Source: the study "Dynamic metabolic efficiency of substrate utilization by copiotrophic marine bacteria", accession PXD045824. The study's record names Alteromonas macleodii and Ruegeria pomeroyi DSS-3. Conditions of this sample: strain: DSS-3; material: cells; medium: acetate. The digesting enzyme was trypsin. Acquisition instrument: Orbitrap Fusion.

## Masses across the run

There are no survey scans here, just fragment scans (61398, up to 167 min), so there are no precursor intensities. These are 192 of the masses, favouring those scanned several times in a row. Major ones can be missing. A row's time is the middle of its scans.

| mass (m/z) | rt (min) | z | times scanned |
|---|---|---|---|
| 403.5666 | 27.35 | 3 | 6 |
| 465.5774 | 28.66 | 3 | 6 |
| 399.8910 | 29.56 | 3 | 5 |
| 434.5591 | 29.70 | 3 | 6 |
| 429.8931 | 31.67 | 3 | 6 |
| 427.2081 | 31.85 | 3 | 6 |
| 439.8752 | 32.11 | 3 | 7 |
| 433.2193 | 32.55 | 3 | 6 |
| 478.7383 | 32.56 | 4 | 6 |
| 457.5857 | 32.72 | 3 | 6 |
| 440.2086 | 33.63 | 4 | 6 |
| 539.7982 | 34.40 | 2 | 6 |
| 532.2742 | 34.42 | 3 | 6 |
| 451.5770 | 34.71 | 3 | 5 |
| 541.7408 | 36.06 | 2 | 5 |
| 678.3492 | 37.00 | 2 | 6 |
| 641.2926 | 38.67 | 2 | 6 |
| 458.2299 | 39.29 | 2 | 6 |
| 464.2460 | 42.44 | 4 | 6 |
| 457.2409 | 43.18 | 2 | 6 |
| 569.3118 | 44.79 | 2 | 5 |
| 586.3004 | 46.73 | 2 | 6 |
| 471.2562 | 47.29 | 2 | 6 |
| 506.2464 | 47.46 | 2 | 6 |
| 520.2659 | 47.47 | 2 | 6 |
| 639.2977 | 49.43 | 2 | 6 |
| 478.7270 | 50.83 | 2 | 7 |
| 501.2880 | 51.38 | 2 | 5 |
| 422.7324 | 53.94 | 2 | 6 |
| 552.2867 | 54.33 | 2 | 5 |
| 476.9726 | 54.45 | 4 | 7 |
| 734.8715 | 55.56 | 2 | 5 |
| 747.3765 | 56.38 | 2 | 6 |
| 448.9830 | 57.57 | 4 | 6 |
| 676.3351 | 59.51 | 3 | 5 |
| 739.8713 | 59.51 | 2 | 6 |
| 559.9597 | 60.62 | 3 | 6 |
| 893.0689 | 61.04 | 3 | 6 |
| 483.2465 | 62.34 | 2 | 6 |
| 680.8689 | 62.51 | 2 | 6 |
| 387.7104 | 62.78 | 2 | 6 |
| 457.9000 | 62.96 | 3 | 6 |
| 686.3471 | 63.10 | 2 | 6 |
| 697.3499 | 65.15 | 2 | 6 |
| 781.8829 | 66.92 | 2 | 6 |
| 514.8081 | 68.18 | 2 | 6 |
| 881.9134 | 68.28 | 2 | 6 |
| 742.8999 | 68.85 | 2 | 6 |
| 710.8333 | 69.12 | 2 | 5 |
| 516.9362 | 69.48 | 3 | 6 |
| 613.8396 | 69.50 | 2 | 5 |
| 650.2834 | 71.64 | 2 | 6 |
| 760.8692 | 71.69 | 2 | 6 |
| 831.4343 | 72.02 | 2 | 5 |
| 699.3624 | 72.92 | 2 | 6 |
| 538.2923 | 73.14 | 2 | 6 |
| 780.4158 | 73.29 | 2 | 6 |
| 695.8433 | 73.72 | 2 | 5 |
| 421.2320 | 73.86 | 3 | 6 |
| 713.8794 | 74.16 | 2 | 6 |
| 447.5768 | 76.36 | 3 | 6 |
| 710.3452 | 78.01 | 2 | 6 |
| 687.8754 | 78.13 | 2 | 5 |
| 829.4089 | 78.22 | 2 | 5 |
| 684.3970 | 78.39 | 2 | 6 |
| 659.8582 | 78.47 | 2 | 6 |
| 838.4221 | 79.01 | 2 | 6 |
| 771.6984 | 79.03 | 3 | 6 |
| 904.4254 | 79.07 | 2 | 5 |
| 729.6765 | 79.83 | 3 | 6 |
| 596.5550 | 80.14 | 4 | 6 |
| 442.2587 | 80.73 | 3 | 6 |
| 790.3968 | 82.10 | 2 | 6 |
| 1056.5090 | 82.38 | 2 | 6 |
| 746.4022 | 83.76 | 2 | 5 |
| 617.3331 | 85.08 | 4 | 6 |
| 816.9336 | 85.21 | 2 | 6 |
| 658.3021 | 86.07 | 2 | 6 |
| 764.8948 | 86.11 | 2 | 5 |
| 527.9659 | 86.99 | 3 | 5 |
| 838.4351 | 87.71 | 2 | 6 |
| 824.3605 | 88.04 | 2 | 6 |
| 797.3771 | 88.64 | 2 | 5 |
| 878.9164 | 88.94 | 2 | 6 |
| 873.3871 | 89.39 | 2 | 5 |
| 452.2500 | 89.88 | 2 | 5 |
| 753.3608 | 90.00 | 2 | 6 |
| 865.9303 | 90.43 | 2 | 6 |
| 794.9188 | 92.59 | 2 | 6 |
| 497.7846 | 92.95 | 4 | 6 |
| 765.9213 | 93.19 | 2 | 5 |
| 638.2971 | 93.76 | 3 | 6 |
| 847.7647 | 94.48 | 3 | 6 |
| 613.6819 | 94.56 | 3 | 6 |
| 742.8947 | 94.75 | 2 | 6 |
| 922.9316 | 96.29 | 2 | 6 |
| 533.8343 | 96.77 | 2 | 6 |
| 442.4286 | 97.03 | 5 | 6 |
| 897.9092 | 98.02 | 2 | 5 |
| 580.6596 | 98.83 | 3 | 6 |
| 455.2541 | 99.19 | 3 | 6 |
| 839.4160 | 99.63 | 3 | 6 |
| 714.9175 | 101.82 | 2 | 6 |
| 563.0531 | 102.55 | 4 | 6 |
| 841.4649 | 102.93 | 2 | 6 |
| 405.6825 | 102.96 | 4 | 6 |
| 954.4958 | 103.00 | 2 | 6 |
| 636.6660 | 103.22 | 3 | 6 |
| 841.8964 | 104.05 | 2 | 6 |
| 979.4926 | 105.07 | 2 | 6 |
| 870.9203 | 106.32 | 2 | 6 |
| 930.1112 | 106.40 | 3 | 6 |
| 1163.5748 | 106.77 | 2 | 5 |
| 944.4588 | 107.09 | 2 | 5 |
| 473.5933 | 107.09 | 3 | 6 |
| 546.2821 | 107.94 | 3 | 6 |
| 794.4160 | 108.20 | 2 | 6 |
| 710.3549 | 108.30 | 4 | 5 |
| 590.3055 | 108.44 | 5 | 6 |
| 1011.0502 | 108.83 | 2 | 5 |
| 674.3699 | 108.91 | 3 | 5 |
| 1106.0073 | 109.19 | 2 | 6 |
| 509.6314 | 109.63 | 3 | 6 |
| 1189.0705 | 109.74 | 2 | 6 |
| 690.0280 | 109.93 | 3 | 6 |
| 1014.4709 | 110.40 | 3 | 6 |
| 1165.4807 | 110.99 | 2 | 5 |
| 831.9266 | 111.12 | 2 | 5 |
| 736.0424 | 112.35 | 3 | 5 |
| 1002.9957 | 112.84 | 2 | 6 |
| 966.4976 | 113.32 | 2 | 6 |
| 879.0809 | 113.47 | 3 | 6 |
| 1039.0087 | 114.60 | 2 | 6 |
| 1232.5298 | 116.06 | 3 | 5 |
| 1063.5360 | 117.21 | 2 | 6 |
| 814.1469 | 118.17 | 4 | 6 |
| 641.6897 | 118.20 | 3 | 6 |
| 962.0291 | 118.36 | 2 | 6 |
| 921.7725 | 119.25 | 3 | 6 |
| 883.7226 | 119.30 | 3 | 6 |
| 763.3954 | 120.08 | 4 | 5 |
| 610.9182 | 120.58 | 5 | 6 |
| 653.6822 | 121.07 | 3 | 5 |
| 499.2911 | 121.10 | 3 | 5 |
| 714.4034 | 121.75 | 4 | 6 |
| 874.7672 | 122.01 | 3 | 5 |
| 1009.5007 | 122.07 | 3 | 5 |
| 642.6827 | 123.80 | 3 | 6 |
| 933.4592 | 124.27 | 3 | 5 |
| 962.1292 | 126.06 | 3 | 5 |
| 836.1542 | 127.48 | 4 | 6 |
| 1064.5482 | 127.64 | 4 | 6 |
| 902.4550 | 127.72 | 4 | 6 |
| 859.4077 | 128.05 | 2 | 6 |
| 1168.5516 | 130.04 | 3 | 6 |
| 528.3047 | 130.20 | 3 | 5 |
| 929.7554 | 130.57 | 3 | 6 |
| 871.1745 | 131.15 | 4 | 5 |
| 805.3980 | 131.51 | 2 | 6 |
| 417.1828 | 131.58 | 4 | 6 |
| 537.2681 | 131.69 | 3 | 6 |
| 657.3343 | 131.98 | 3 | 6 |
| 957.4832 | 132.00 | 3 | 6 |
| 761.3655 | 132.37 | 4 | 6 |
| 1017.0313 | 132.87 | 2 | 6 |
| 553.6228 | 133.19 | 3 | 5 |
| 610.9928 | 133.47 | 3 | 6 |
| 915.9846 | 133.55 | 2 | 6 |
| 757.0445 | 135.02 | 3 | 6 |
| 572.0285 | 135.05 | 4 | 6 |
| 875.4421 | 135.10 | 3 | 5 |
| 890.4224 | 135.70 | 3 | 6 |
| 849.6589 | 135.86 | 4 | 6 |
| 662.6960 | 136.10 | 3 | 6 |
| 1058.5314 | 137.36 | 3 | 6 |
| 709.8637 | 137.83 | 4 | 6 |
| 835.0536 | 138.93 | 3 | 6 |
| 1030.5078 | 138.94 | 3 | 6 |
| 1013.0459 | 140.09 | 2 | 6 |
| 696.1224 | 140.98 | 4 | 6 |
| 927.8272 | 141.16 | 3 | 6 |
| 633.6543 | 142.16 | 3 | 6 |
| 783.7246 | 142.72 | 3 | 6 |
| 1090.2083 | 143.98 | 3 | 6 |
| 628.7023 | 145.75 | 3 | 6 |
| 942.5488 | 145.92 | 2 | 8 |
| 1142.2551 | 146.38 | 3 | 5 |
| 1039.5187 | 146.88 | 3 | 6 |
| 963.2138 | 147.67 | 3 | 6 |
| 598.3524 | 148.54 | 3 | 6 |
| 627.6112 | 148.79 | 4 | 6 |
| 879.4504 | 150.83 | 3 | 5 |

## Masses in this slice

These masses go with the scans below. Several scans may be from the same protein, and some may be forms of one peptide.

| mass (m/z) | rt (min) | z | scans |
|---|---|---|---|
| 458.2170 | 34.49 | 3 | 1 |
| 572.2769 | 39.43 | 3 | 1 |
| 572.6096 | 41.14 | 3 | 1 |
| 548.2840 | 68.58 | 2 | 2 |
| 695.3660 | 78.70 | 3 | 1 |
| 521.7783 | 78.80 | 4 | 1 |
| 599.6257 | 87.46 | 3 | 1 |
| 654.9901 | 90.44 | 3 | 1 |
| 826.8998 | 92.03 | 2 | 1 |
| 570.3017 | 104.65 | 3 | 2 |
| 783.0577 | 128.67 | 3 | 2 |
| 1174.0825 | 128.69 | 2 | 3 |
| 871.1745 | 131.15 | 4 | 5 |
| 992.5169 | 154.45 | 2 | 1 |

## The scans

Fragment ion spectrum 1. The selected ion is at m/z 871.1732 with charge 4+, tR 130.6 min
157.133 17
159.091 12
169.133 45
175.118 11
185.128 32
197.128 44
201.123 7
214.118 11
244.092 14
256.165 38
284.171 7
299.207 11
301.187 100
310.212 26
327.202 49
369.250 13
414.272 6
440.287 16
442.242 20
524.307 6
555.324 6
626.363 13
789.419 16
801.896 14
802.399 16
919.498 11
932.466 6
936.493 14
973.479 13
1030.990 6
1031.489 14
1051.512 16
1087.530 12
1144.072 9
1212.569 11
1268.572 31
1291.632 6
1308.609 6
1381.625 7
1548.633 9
Fragment matches:
284.171 → y2 +HK
442.242 → y4 +TG
555.324 → y5 +I
626.363 → y6 +A
789.419 → y7 +Y
936.493 → y8 +F
1051.512 → y9 +D
1268.572 → y11 +GC(+57.02)
What it could be:
#1 GVPVLVDGSQGAVHMPVDVQDLGC(+57.02)DFYAITGHK	90%

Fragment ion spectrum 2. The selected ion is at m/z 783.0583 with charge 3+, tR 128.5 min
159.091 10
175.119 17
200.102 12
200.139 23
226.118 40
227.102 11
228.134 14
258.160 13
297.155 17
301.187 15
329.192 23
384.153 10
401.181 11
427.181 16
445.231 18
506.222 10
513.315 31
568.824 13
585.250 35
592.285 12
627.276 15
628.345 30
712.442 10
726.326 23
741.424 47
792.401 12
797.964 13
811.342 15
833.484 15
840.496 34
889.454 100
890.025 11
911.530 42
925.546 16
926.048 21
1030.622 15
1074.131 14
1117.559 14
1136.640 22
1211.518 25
Fragment matches:
175.119 → y1 +R
329.192 → y3 +GP
513.315 → y5 +AI
628.345 → y6 +D
741.424 → y7 +L
840.496 → y8 +V
911.530 → y9 +A
1136.640 → y11 +PQ
568.824 → y11++
401.181 → b3 +WVD
627.276 → b5 +PE
1211.518 → b11
258.160 → a2
297.155 → internal PQA
585.250 → internal PDGSLD
159.091 → immonium W
What it could be:
#1 WVDPEPDGSLDPQAVLDAIGPR	90%

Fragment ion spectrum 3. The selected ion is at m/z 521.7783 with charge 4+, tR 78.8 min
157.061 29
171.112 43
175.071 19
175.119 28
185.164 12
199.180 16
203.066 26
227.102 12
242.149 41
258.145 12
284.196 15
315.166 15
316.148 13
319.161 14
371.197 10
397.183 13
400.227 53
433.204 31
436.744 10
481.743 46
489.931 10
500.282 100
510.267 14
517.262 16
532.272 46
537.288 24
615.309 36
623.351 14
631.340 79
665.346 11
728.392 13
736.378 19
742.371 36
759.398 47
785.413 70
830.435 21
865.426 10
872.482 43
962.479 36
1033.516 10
Fragment matches:
175.119 → y1 +R
400.227 → y3 +PQ
537.288 → y4 +H
665.346 → y5 +Q
736.378 → y6 +A
865.426 → y7 +E
962.479 → y8 +P
481.743 → y8++
1033.516 → y9 +A
517.262 → y9++
489.931 → y13+++
203.066 → b2 +SD
316.148 → b3 +L
175.071 → a2
397.183 → internal STHA
What it could be:
#1 SDLISTHALLAPEAQHPQR	99%
Probable second peptide in the scan: GILQVVNGDK, charge 2, m/z 521.80; its peaks: b2 171.112, b3 284.196, y3 319.161, y4 433.204, y5 532.272, y6 631.340, y7 759.398, y8 872.482

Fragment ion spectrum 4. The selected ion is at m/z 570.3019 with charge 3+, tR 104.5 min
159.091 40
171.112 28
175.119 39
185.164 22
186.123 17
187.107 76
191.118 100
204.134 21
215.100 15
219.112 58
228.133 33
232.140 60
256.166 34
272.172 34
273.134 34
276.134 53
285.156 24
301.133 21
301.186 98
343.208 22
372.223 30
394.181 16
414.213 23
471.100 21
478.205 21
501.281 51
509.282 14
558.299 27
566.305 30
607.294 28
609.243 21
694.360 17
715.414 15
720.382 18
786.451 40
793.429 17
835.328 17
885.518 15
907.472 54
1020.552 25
Fragment matches:
204.134 → y2 +GK
301.186 → y3 +P
372.223 → y4 +A
509.282 → y5 +H
566.305 → y6 +G
694.360 → y7 +Q
793.429 → y8 +V
907.472 → y9 +N
1020.552 → y10 +L
219.112 → b2 +FA
276.134 → b3 +G
186.123 → y2-H2O
187.107 → y2-NH3
191.118 → a2
171.112 → internal GL
228.133 → internal LN
285.156 → internal GLN
394.181 → internal QGHA
414.213 → internal LNW
159.091 → immonium W
What it could be:
#1 FAGLNWLNVQGHAPGK	99%
Probable second peptide in the scan: AALVATLPWAK, charge 2, m/z 570.84; its peaks: b3 256.166, y4 501.281, y6 715.414, y7 786.451, y8 885.518

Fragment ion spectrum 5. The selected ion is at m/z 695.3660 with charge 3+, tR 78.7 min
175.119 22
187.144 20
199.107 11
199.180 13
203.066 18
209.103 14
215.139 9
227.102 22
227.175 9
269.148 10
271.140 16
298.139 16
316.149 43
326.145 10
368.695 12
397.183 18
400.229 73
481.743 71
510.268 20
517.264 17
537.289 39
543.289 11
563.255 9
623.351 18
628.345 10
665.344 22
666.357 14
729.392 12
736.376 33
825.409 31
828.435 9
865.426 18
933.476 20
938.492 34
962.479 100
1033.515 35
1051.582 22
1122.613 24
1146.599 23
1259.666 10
The same neutral mass as scan 3, in a different charge state and at about the same time. Recurring here: scan 3's y3, y4, y5, y7, y8, y8++, y9 and y9++.
Fragment matches:
175.119 → y1 +R
400.229 → y3 +PQ
537.289 → y4 +H
269.148 → y4++
665.344 → y5 +Q
368.695 → y6++ +A
865.426 → y7 +E
962.479 → y8 +P
481.743 → y8++
1033.515 → y9 +A
517.264 → y9++
1146.599 → y10 +L
828.435 → y15++
666.357 → y18+++ +DLI
203.066 → b2 +SD
316.149 → b3 +L
825.409 → b8
938.492 → b9 +L
1051.582 → b10 +L
1122.613 → b11 +A
298.139 → b3-H2O
199.107 → internal PE-CO
199.180 → internal LI-CO
209.103 → internal HA
227.102 → internal PE
227.175 → internal LI
326.145 → internal STH
397.183 → internal STHA
563.255 → internal PEAQH
What it could be:
#1 SDLISTHALLAPEAQHPQR	99%
Probable second peptide in the scan: VGNIDYAEAHEGYSGNTAGFSVSAHTK, charge 4, m/z 696.32; its peaks: b3 271.140, y5 543.289, y7 729.392, y9 933.476

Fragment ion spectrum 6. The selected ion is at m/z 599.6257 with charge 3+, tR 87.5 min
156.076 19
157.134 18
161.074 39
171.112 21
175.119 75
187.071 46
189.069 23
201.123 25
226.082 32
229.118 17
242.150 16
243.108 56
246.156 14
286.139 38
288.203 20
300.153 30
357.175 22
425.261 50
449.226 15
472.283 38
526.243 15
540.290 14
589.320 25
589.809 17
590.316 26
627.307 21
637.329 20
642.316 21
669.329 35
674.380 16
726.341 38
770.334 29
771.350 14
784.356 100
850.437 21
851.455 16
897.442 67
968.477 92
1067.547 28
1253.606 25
Fragment matches:
175.119 → y1 +R
288.203 → y2 +L
425.261 → y3 +H
540.290 → y4 +D
669.329 → y5 +E
784.356 → y6 +D
897.442 → y7 +I
449.226 → y7++
968.477 → y8 +A
1067.547 → y9 +V
1253.606 → y11 +GE
627.307 → y11++
189.069 → b2 +GM
526.243 → b5-H2O
161.074 → a2
171.112 → internal LG
187.071 → internal GE
201.123 → internal EV-CO
229.118 → internal EV
242.150 → internal QL
243.108 → internal NQ
286.139 → internal GEV
300.153 → internal LGE
357.175 → internal GEVA
What it could be:
#1 GMNQLGEVAIDEDHLR	99%

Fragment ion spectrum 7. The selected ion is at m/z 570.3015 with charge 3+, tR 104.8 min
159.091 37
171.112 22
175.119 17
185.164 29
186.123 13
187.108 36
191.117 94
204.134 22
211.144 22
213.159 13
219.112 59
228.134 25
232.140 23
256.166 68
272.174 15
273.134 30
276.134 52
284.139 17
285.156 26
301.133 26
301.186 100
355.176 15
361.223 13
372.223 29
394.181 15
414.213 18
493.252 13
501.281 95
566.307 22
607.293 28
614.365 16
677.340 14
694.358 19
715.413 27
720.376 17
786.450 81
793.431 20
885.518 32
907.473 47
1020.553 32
Same precursor as scan 4 and at about the same time. Recurring here: scan 4's y2, y3, y4, y6, y7, y8, y9 and y10.
Fragment matches:
204.134 → y2 +GK
301.186 → y3 +P
372.223 → y4 +A
566.307 → y6 +GH
694.358 → y7 +Q
793.431 → y8 +V
907.473 → y9 +N
1020.553 → y10 +L
219.112 → b2 +FA
276.134 → b3 +G
186.123 → y2-H2O
187.108 → y2-NH3
677.340 → y7-NH3
191.117 → a2
171.112 → internal GL
228.134 → internal LN
285.156 → internal GLN
394.181 → internal QGHA
414.213 → internal LNW
159.091 → immonium W
What it could be:
#1 FAGLNWLNVQGHAPGK	99%
Probable second peptide in the scan: AALVATLPWAK, charge 2, m/z 570.84; its peaks: b3 256.166, y4 501.281, y5 614.365, y6 715.413, y7 786.450, y8 885.518

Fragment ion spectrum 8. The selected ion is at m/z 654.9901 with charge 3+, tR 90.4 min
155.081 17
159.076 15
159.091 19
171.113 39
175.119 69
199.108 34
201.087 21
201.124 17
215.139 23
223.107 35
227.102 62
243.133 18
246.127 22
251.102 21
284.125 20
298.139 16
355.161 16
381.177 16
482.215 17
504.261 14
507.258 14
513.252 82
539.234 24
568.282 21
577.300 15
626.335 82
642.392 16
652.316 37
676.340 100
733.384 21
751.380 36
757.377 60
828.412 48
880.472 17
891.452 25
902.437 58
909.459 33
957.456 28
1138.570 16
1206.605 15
Fragment matches:
175.119 → y1 +R
513.252 → y4 +SNH
626.335 → y5 +L
757.377 → y6 +M
828.412 → y7 +A
957.456 → y8 +E
159.076 → b2 +TG
482.215 → b4 +WH
539.234 → b5 +G
652.316 → b6 +I
751.380 → b7 +V
909.459 → b9 +TG
568.282 → b11++ +PE
733.384 → b7-H2O
891.452 → b9-H2O
155.081 → internal GP
171.113 → internal GI
199.108 → internal PE-CO
201.087 → internal EA
201.124 → internal VT
227.102 → internal PE
284.125 → internal GPE
298.139 → internal PEA
355.161 → internal GPEA
159.091 → immonium W
What it could be:
#1 TGWHGIVTGPEAMLSNHR	99%

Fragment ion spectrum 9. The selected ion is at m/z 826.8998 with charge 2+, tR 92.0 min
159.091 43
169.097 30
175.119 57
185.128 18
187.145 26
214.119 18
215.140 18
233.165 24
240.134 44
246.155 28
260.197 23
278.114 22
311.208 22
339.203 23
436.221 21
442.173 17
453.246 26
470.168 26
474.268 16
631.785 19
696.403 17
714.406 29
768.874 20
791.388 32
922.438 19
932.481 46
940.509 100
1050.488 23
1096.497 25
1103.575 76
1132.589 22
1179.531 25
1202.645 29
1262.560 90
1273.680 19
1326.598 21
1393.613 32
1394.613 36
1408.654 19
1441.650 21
Fragment matches:
260.197 → y2 +IK
185.128 → b2 +LA
1262.560 → b12
631.785 → b12++
1393.613 → b13 +M
1394.613 → b13 isotope
What it could be:
#1 LAEMRPFMGGGDMIK	60%
#2 anything else	40%

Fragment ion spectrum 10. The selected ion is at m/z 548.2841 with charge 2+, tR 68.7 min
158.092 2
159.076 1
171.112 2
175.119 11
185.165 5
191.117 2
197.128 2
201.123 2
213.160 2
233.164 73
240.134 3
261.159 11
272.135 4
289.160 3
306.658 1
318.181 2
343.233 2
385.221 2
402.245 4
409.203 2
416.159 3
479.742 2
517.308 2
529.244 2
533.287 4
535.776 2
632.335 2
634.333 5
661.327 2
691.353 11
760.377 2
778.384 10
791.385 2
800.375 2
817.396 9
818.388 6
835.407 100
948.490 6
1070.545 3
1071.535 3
Fragment matches:
175.119 → y1 +R
289.160 → y2 +N
402.245 → y3 +I
533.287 → y4 +M
634.333 → y5 +T
691.353 → y6 +G
778.384 → y7 +S
835.407 → y8 +G
948.490 → y9 +I
261.159 → b2 +FI
318.181 → b3 +G
158.092 → y1-NH3
272.135 → y2-NH3
385.221 → y3-NH3
760.377 → y7-H2O
817.396 → y8-H2O
818.388 → y8-NH3
409.203 → y8-H2O++
233.164 → a2
159.076 → internal GT
171.112 → internal IG
What it could be:
#1 FIGSGTMINR	99%

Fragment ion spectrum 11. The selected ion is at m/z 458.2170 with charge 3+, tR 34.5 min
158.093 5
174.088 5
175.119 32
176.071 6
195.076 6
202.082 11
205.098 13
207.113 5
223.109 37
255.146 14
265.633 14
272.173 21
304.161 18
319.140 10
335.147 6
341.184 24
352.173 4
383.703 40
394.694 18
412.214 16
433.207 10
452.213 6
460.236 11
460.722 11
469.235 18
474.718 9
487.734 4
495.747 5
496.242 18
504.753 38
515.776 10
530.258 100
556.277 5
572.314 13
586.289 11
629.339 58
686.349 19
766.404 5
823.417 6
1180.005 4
Fragment matches:
175.119 → y1 +R
272.173 → y2 +P
572.314 → y5 +NSV
629.339 → y6 +G
766.404 → y7 +H
383.703 → y7++
823.417 → y8 +G
412.214 → y8++
469.235 → y9++ +N
504.753 → y10++ +A
586.289 → y11++ +Y
202.082 → b3 +GGS
158.093 → y1-NH3
255.146 → y2-NH3
460.722 → y9-NH3++
495.747 → y10-H2O++
496.242 → y10-NH3++
174.088 → a3
452.213 → precursor-H2O+++
What it could be:
#1 GGSYANGHGNSVPR	99%

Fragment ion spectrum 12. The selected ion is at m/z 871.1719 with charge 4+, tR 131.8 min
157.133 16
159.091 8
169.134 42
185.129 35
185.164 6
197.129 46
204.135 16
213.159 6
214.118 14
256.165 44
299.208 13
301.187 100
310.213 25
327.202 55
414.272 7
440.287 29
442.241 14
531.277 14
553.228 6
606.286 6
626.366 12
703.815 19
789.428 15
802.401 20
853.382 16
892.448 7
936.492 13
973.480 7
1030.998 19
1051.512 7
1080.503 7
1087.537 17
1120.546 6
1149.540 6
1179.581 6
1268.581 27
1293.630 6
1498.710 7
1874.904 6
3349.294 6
Same precursor as scan 1. The peaks in common include scan 1's y4, y6, y7, y8, y9 and y11.
Fragment matches:
442.241 → y4
626.366 → y6 +AI
789.428 → y7 +Y
936.492 → y8 +F
1051.512 → y9 +D
606.286 → y10++ +C(+57.02)
1268.581 → y11 +G
What it could be:
#1 GVPVLVDGSQGAVHMPVDVQDLGC(+57.02)DFYAITGHK	60%
#2 anything else	40%
Probable second peptide in the scan: IAAAILGAMEVDEKGDLANWMIPGK, charge 3, m/z 871.78; its peaks: b2 185.129, y2 204.135, b3 256.165, y3 301.187, b4 327.202, y4 414.272, b5 440.287

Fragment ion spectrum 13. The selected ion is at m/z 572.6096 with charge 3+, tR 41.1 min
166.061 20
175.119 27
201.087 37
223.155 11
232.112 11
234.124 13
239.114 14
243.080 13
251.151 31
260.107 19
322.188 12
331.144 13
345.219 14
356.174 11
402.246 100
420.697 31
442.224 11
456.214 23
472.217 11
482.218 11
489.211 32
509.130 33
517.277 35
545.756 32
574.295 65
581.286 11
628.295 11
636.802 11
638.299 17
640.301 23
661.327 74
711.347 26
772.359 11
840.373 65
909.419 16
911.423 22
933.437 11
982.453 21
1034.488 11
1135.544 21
Fragment matches:
175.119 → y1 +R
402.246 → y4 +GAV
517.277 → y5 +N(+0.98)
574.295 → y6 +G
661.327 → y7 +S
933.437 → y10 +GSQ
1034.488 → y11 +T
1135.544 → y12 +T
636.802 → y13++ +H
260.107 → b2 +VC(+57.02)
331.144 → b3 +A
581.286 → b5 +IH
772.359 → y8-NH3
628.295 → y13-NH3++
909.419 → b9-H2O
232.112 → a2
223.155 → internal IH-CO
239.114 → internal HT
251.151 → internal IH
322.188 → internal AIH
482.218 → internal C(+57.02)AIH
What it could be:
#1 VC(+57.02)AIHTTGSQSGN(+0.98)GAVR	99%

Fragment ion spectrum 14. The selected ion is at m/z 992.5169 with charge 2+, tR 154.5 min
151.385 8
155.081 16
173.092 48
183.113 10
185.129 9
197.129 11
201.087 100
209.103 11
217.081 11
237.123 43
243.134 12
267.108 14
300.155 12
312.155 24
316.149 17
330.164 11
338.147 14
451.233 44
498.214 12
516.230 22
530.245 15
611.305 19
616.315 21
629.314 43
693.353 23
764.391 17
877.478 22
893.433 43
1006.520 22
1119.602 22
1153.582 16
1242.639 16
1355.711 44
Fragment matches:
237.123 → y2 +FA
616.315 → y5 +HEL
1242.639 → y11
1355.711 → y12 +I
201.087 → b2 +AE
300.155 → b3 +V
516.230 → b5 +DT
629.314 → b6 +L
498.214 → b5-H2O
611.305 → b6-H2O
173.092 → a2
185.129 → internal AL
209.103 → internal AH
217.081 → internal DT
243.134 → internal IE
267.108 → internal HE
312.155 → internal DTL-H2O
316.149 → internal VDT
330.164 → internal DTL
338.147 → internal AHE
451.233 → internal ELAH
What it could be:
#1 AEVDTLIEALELAHELFA	90%

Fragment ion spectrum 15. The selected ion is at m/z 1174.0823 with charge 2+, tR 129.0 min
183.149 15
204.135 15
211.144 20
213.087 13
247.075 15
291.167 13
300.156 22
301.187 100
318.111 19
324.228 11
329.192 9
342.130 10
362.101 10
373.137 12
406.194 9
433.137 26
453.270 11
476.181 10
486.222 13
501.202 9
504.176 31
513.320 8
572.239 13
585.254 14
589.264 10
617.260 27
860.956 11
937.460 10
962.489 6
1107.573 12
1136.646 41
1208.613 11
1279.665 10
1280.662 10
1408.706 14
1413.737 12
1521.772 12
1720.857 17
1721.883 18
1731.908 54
Same neutral mass as scan 2, at another charge and at about the same time. The peaks in common include that scan's y3, y5 and y11.
Fragment matches:
329.192 → y3 +GPR
513.320 → y5 +AI
1136.646 → y11
1720.857 → y17
860.956 → y17++
What it could be:
#1 WVDPEPDGSLDPQAVLDAIGPR	60%
#2 anything else	40%

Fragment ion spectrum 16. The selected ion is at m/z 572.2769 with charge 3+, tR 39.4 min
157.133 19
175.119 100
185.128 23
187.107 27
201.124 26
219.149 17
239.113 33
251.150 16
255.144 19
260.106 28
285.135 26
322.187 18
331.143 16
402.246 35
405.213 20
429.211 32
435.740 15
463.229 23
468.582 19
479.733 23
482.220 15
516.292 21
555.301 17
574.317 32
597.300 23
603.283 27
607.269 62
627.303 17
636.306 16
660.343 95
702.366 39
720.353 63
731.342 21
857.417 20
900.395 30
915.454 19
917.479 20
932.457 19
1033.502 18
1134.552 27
Relative to scan 13, the neutral mass is about 1.00 Da lighter. The peaks in common include scan 13's b2, b3, y1 and y4. Moved by the same mass: that scan's y5 to 516.292, y7 to 660.343, y10 to 932.457, y11 to 1033.502, y12 to 1134.552.
Fragment matches:
175.119 → y1 +R
402.246 → y4 +GAV
516.292 → y5 +N
660.343 → y7 +SG
932.457 → y10 +GSQ
1033.502 → y11 +T
1134.552 → y12 +T
636.306 → y13++ +H
260.106 → b2 +VC(+57.02)
331.143 → b3 +A
857.417 → y9-H2O
429.211 → y9-H2O++
627.303 → y13-H2O++
322.187 → internal AIH
482.220 → internal C(+57.02)AIH
What it could be:
#1 VC(+57.02)AIHTTGSQSGNGAVR	90%

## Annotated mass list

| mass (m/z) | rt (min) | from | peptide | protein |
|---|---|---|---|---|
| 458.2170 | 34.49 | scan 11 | GGSYANGHGNSVPR | FAD-dependent oxidoreductase 2 FAD-binding domain-containing protein (Q5LUI4) |
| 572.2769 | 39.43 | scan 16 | VC(+57.02)AIHTTGSQSGNGAVR | Serine protease (Q5LQ51) |
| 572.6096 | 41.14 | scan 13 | VC(+57.02)AIHTTGSQSGN(+0.98)GAVR | Serine protease (Q5LQ51) |
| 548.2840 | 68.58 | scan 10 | FIGSGTMINR | Serine protease (Q5LQ51) |
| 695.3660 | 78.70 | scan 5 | SDLISTHALLAPEAQHPQR | Serine protease (Q5LQ51) |
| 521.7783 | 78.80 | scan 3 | SDLISTHALLAPEAQHPQR | Serine protease (Q5LQ51) |
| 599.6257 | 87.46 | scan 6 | GMNQLGEVAIDEDHLR | FAD-dependent oxidoreductase 2 FAD-binding domain-containing protein (Q5LUI4) |
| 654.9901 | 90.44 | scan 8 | TGWHGIVTGPEAMLSNHR | Serine protease (Q5LQ51) |
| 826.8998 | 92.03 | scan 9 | LAEMRPFMGGGDMIK (uncertain) | sufS, if the peptide is right |
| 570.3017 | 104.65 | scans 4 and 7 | FAGLNWLNVQGHAPGK | sufS |
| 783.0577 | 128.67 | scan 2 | WVDPEPDGSLDPQAVLDAIGPR | sufS |
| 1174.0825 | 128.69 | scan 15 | WVDPEPDGSLDPQAVLDAIGPR (uncertain) | sufS, if the peptide is right |
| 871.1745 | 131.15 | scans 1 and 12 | GVPVLVDGSQGAVHMPVDVQDLGC(+57.02)DFYAITGHK | sufS |
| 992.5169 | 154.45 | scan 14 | AEVDTLIEALELAHELFA | sufS |

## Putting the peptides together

- Scans 1, 2, 4, 7 and 14: 4 peptides of Cysteine desulfurase (sufS, Q5LRV9). These scans cover residues 142-163, 193-225, 315-330 and 389-406 of its 406 residues. Scans 9, 12 and 15 may belong here too.
- Scans 3, 5, 8, 10, 13 and 16: 4 peptides of Serine protease (SPO2645, Q5LQ51). These scans cover residues 24-42, 140-149, 221-238 and 295-311 of its 327 residues.
- Scans 6 and 11: 2 peptides of FAD-dependent oxidoreductase 2 FAD-binding domain-containing protein (SPO1070, Q5LUI4). These scans cover residues 127-140 and 410-425 of its 553 residues.